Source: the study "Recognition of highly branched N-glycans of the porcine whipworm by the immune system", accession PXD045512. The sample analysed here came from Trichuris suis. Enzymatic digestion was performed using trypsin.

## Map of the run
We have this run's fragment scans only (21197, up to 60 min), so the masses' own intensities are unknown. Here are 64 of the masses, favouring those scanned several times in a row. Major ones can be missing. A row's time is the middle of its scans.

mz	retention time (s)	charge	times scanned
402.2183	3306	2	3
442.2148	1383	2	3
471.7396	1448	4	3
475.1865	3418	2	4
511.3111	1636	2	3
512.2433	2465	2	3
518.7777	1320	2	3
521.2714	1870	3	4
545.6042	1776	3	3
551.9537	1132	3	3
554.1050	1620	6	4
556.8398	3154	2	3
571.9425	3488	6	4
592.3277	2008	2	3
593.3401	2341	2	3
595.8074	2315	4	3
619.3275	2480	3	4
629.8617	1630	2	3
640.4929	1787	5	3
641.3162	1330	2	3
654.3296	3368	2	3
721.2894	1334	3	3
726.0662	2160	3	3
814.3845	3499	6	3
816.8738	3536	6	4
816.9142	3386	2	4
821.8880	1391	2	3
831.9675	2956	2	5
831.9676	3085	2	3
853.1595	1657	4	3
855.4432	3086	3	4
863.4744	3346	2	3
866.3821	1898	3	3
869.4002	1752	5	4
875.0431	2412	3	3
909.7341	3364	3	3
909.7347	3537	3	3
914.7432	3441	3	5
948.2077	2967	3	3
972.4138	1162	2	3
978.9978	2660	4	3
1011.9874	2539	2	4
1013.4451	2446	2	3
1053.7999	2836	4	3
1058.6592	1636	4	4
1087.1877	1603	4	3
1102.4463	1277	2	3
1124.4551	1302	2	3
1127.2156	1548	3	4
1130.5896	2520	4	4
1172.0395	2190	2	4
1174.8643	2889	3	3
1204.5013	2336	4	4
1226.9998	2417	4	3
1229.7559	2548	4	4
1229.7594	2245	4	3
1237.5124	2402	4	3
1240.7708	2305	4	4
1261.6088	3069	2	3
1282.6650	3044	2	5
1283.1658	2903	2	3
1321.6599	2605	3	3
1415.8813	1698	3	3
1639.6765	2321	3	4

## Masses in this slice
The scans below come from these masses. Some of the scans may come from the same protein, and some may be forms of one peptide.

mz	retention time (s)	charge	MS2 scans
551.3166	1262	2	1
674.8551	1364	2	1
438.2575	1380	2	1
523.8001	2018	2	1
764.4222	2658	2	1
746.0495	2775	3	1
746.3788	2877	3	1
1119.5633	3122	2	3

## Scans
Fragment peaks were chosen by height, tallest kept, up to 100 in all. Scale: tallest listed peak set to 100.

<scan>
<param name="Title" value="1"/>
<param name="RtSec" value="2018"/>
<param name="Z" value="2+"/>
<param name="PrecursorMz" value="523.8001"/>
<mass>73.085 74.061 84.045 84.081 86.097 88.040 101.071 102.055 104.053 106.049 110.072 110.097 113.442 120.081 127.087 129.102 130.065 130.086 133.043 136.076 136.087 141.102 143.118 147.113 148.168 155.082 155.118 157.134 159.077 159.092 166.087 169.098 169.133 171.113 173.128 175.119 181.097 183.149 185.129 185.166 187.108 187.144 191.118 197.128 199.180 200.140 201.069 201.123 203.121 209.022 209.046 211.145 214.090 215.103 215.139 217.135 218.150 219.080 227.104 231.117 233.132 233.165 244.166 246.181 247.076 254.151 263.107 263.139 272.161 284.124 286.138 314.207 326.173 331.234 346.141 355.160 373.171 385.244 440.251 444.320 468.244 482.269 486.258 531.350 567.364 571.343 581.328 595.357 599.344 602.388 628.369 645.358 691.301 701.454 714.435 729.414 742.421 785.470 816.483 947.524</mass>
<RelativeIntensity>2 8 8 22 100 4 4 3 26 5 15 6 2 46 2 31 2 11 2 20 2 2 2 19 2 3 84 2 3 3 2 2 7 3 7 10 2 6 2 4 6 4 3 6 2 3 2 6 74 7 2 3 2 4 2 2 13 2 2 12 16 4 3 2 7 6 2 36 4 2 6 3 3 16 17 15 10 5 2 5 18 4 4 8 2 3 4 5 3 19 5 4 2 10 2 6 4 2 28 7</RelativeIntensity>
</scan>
Peak labels: 147.113 (y1), 218.150 (y2), 331.234 (y3), 444.320 (y4), 531.350 (y5), 602.388 (y6), 701.454 (y7), 816.483 (y8), 947.524 (y9), 231.117 (b2), 346.141 (b3), 129.102 (y1-H2O), 130.086 (y1-NH3), 200.140 (y2-H2O), 201.123 (y2-NH3), 314.207 (y3-NH3), 203.121 (a2), 254.151 (internal-ASI-H2O), 272.161 (internal-ASI), 286.138 (internal-DVA), 373.171 (internal-DVAS), 385.244 (internal-ASIL), 84.081 (immonium K-NH3), 86.097 (immonium L/I), 88.040 (immonium D), 104.053 (immonium M)
Leading candidate: VMDVASILAK
Reliability: very high

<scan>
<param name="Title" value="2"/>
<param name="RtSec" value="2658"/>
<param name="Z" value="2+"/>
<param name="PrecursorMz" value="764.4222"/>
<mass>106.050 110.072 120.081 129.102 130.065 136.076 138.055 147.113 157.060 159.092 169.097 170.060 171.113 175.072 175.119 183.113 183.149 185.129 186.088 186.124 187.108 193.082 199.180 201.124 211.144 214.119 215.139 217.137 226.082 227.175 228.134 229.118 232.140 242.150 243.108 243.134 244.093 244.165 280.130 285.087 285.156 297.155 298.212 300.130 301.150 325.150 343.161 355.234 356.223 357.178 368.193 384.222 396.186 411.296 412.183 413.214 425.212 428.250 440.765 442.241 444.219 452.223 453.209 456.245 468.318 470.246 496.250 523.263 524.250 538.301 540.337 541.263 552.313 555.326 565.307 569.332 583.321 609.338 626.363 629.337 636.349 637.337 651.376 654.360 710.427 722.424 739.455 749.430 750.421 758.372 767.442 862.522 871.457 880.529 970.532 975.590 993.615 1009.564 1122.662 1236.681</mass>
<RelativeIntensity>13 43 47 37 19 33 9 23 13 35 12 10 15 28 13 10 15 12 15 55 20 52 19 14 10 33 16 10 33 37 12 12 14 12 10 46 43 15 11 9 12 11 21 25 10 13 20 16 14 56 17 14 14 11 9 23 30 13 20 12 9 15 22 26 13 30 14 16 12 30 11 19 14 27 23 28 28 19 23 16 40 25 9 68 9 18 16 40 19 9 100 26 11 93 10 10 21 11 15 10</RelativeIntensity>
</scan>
Peak labels: 106.050 (y1), 193.082 (y2), 171.113 (b2), 228.134 (b3), 285.156 (b4), 413.214 (b5), 583.321 (b7), 654.360 (b8), 767.442 (b9), 880.529 (b10), 993.615 (b11), 1122.662 (b12), 175.072 (y2-H2O), 396.186 (b5-NH3), 452.223 (b6-H2O), 453.209 (b6-NH3), 565.307 (b7-H2O), 636.349 (b8-H2O), 637.337 (b8-NH3), 749.430 (b9-H2O), 750.421 (b9-NH3), 862.522 (b10-H2O), 975.590 (b11-H2O), 555.326 (a7), 626.363 (a8), 242.150 (internal-GIA), 243.108 (internal-GGQ), 298.212 (internal-IAI), 300.130 (internal-GGGQ), 301.150 (internal-NVS), 325.150 (internal-ENV-H2O), 343.161 (internal-ENV), 355.234 (internal-GIAI), 357.178 (internal-LEN), 411.296 (internal-IAIL), 456.245 (internal-LENV)
Leading candidate: IGGGQGIAILLENVSS
Reliability: very high

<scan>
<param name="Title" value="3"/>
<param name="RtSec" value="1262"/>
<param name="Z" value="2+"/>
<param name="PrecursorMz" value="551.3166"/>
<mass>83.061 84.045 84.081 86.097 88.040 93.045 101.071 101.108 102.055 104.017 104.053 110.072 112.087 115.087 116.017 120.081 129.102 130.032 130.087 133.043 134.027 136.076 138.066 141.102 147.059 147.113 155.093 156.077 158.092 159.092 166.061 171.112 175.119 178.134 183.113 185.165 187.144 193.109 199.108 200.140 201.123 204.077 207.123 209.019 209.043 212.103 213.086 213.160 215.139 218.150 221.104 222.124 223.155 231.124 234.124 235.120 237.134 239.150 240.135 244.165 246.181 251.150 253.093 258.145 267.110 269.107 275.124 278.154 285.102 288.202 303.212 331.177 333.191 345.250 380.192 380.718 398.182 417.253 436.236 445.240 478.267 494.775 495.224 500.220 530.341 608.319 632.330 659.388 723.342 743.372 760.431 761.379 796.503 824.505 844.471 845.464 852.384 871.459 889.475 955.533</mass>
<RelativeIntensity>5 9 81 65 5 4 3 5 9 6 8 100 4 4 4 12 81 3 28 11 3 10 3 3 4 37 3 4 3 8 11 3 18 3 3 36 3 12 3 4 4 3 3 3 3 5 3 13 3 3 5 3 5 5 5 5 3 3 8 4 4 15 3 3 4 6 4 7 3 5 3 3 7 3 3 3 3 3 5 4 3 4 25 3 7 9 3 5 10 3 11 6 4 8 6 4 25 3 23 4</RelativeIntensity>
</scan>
Peak labels: 147.113 (y1), 303.212 (y2), 417.253 (y3), 530.341 (y4), 659.388 (y5), 760.431 (y6), 380.718 (y6++), 889.475 (y7), 445.240 (y7++), 494.775 (y8++), 213.160 (b2), 955.533 (b8), 478.267 (b8++), 129.102 (y1-H2O), 130.087 (y1-NH3), 871.459 (y7-H2O), 436.236 (y7-H2O++), 185.165 (a2), 84.045 (immonium E-H2O), 84.081 (immonium K-NH3), 86.097 (immonium L/I), 101.108 (immonium K), 102.055 (immonium E), 112.087 (immonium R-NH3)
Leading candidate: LVETELNRK
Reliability: very high
Probably mixed in: LHEDNAFTR (2+, m/z 551.77): 175.119 (y1), 251.150 (b2), 380.192 (b3), 495.224 (b4), 608.319 (y5), 723.342 (y6), 852.384 (y7)

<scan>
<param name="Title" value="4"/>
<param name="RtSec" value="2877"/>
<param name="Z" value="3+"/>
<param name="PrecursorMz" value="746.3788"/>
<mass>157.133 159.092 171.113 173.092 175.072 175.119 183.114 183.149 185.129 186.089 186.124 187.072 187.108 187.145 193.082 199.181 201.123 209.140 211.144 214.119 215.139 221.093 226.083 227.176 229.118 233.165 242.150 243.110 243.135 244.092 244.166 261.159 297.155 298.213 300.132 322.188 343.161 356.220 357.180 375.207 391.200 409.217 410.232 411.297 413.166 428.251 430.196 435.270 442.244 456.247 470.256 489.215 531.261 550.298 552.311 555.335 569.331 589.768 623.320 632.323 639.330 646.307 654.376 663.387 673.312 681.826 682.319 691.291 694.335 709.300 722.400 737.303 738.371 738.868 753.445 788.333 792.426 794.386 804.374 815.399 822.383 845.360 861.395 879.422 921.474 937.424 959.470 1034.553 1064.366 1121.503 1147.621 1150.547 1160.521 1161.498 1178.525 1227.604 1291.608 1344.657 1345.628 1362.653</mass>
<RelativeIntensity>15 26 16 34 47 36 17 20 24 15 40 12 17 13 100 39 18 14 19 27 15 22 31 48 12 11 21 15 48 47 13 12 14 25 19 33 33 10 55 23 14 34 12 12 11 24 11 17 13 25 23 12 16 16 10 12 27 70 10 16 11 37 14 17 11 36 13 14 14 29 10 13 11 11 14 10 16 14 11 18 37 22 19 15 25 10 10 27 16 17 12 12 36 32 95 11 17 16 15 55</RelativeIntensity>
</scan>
Peak labels: 193.082 (y2), 221.093 (b2), 391.200 (b4), 709.300 (b7), 822.383 (b8), 1121.503 (b12), 1178.525 (b13), 1291.608 (b14), 1362.653 (b15), 175.072 (y2-H2O), 531.261 (b6-H2O), 691.291 (b7-H2O), 804.374 (b8-H2O), 861.395 (b9-H2O), 1160.521 (b13-H2O), 1161.498 (b13-NH3), 1344.657 (b15-H2O), 1345.628 (b15-NH3), 794.386 (a8), 242.150 (internal-GIA), 243.110 (internal-GGQ), 298.213 (internal-IAI), 300.132 (internal-GGGQ), 343.161 (internal-ENV), 356.220 (internal-LLE), 357.180 (internal-LEN), 411.297 (internal-IAIL), 430.196 (internal-ENVS), 456.247 (internal-LENV)
Leading candidate: YGIGSAC[Carbamidomethyl]IGGGQGIAILLENVSS via the M+1 peak
Reliability: low
Not ruled out: YGIGSAC[Carbamidomethyl]IGGGQGIAILLEN[Deamidated]VSS (very low)
The 1 Da shift has two readings: isotope or deamidation.

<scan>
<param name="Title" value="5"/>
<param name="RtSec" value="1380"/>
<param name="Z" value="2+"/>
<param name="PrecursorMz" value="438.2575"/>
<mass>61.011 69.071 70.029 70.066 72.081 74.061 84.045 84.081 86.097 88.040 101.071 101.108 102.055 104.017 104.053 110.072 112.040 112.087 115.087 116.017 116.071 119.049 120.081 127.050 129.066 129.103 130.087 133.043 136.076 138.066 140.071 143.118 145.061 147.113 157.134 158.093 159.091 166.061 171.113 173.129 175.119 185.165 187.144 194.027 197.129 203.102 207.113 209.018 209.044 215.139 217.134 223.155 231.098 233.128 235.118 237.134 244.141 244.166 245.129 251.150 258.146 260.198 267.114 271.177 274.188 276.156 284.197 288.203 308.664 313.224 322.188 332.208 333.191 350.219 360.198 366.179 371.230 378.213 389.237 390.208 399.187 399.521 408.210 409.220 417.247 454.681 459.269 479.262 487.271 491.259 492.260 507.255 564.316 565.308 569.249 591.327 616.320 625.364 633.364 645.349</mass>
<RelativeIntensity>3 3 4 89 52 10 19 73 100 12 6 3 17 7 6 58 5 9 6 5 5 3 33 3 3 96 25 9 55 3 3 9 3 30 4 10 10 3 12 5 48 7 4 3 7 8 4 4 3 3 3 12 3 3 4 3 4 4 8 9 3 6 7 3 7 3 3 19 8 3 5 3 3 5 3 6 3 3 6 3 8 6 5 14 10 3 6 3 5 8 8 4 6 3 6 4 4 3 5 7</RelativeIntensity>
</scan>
Peak labels: 147.113 (y1), 260.198 (y2), 389.237 (y3), 625.364 (y5), 251.150 (b2), 350.219 (b3), 487.271 (b4), 244.141 (b4++), 616.320 (b5), 308.664 (b5++), 129.103 (y1-H2O), 130.087 (y1-NH3), 371.230 (y3-H2O), 332.208 (b3-H2O), 223.155 (a2), 366.179 (internal-VHE), 479.262 (internal-LVHE), 72.081 (immonium V), 84.045 (immonium E-H2O), 84.081 (immonium K-NH3), 86.097 (immonium L/I), 101.108 (immonium K), 102.055 (immonium E), 110.072 (immonium H)
Leading candidate: HLVHELK
Reliability: very low

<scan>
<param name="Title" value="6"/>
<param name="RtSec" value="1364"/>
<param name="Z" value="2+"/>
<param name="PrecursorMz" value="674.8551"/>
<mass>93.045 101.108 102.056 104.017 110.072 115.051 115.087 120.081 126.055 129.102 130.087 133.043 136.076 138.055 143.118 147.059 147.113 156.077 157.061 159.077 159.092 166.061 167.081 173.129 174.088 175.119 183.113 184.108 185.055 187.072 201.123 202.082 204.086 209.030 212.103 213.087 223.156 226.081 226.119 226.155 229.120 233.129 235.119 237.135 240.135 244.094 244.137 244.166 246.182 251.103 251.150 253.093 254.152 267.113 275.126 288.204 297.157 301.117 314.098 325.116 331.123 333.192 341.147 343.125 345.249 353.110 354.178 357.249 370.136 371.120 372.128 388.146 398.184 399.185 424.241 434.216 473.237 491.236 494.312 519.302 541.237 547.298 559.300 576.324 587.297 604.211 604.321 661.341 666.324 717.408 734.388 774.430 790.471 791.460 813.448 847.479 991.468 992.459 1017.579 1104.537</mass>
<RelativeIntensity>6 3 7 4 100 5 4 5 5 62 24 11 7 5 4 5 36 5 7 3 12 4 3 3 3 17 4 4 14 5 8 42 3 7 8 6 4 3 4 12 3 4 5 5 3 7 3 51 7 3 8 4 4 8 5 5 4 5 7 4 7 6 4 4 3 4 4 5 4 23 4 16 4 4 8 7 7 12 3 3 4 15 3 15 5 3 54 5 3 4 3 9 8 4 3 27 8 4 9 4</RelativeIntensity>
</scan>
Peak labels: 147.113 (y1), 244.166 (y2), 357.249 (y3), 494.312 (y4), 790.471 (y7), 847.479 (y8), 424.241 (y8++), 1017.579 (y10), 202.082 (b2), 331.123 (b3), 388.146 (b4), 991.468 (b10), 1104.537 (b11), 129.102 (y1-H2O), 130.087 (y1-NH3), 226.155 (y2-H2O), 185.055 (b2-NH3), 314.098 (b3-NH3), 370.136 (b4-H2O), 371.120 (b4-NH3), 174.088 (a2), 159.077 (internal-EG-CO), 187.072 (internal-EG), 223.156 (internal-HI-CO), 226.081 (internal-NE-H2O), 226.119 (internal-GPA), 244.094 (internal-NE), 251.150 (internal-HI), 297.157 (internal-PAQ), 301.117 (internal-NEG), 354.178 (internal-GPAQ), 434.216 (internal-PAQH), 547.298 (internal-PAQHI), 101.108 (immonium K), 102.056 (immonium E), 110.072 (immonium H)
Leading candidate: SNEGIGPAQHIPK via the M+1 peak
Reliability: very high

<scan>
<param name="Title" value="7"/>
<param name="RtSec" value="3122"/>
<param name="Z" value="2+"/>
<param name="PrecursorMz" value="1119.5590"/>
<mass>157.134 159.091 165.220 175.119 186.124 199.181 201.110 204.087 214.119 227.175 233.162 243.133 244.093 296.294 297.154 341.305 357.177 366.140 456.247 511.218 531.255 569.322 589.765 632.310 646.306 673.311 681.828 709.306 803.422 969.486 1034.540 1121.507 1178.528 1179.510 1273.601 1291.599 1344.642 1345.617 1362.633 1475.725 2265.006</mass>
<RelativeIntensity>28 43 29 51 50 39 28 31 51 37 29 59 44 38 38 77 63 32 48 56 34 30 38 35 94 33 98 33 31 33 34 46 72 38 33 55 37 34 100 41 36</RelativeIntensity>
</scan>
Peak labels: 709.306 (b7), 1121.507 (b12), 1178.528 (b13), 1291.599 (b14), 1362.633 (b15), 1475.725 (b16), 531.255 (b6-H2O), 1273.601 (b14-H2O), 1344.642 (b15-H2O), 1345.617 (b15-NH3)
Leading candidate: YGIGSAC[Carbamidomethyl]IGGGQGIAILLEN[Deamidated]VSS via the M+1 peak
Reliability: high

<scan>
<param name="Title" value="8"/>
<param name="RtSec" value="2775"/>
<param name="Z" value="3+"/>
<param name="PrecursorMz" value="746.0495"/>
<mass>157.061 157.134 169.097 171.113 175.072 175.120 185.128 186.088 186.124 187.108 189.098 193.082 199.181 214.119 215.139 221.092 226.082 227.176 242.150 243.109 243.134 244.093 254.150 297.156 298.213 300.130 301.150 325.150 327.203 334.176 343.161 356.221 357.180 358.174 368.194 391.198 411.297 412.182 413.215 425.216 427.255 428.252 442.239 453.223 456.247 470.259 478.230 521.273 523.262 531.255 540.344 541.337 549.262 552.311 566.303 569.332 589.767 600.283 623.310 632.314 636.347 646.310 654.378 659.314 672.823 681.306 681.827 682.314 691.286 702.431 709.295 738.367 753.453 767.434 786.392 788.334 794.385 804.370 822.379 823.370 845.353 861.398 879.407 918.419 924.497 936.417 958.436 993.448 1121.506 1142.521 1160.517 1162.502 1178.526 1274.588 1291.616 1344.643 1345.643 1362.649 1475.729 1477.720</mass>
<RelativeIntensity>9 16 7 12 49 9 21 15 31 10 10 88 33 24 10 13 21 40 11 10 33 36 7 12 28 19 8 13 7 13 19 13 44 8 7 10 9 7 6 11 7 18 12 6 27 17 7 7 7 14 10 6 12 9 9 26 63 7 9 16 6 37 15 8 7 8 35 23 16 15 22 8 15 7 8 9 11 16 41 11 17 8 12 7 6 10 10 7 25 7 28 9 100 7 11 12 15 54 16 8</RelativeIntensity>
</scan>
Against scan 2, this peptide measures about 708.30 Da heavier. Shared peaks include scan 2's y2. Moved by the same mass: that scan's b2 to 879.407 (b9 here), b3 to 936.417 (b10 here), b4 to 993.448 (b11 here), b5 to 1121.506 (b12 here), b7 to 1291.616 (b14 here).
Peak labels: 193.082 (y2), 221.092 (b2), 334.176 (b3), 391.198 (b4), 478.230 (b5), 549.262 (b6), 709.295 (b7), 822.379 (b8), 879.407 (b9), 936.417 (b10), 993.448 (b11), 1121.506 (b12), 1178.526 (b13), 1291.616 (b14), 1362.649 (b15), 1475.729 (b16), 175.072 (y2-H2O), 531.255 (b6-H2O), 691.286 (b7-H2O), 804.370 (b8-H2O), 861.398 (b9-H2O), 918.419 (b10-H2O), 1160.517 (b13-H2O), 1274.588 (b14-NH3), 1344.643 (b15-H2O), 521.273 (a6), 681.306 (a7), 794.385 (a8), 242.150 (internal-GIA), 243.109 (internal-GGQ), 298.213 (internal-IAI), 300.130 (internal-GGGQ), 301.150 (internal-NVS), 325.150 (internal-ENV-H2O), 343.161 (internal-ENV), 356.221 (internal-LLE), 357.180 (internal-LEN), 411.297 (internal-IAIL), 456.247 (internal-LENV), 470.259 (internal-LLEN), 1345.643 (b15-H2O iso1)
Leading candidate: YGIGSAC[Carbamidomethyl]IGGGQGIAILLENVSS
Reliability: very high

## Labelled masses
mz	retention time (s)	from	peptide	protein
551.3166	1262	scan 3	LVETELNRK	CHK kinase-like domain-containing protein (A0A085LUT6)
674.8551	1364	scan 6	SNEGIGPAQHIPK via the M+1 peak	CHK kinase-like domain-containing protein (A0A085LUT6)
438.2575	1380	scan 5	HLVHELK (only a guess)	Acetyl-CoA C-acetyltransferase (A0A085NEL3), if the peptide is right
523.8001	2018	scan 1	VMDVASILAK	CHK kinase-like domain-containing protein (A0A085LUT6)
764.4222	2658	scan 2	IGGGQGIAILLENVSS	Acetyl-CoA C-acetyltransferase (A0A085NEL3)
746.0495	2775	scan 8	YGIGSAC[Carbamidomethyl]IGGGQGIAILLENVSS	Acetyl-CoA C-acetyltransferase (A0A085NEL3)
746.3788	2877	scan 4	YGIGSAC[Carbamidomethyl]IGGGQGIAILLENVSS via the M+1 peak (uncertain)	Acetyl-CoA C-acetyltransferase (A0A085NEL3)
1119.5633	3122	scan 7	YGIGSAC[Carbamidomethyl]IGGGQGIAILLEN[Deamidated]VSS via the M+1 peak	Acetyl-CoA C-acetyltransferase (A0A085NEL3)

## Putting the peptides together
- Scans 1, 3 and 6: 3 peptides of CHK kinase-like domain-containing protein (M513_10362, A0A085LUT6). These scans cover residues 14-22, 95-107 and 170-179 of its 413 residues.
- Scans 2, 4, 7 and 8: 2 peptides of Acetyl-CoA C-acetyltransferase (M513_10372, A0A085NEL3). These scans cover residues 375-397 of its 397 residues. Scan 5 may belong here too.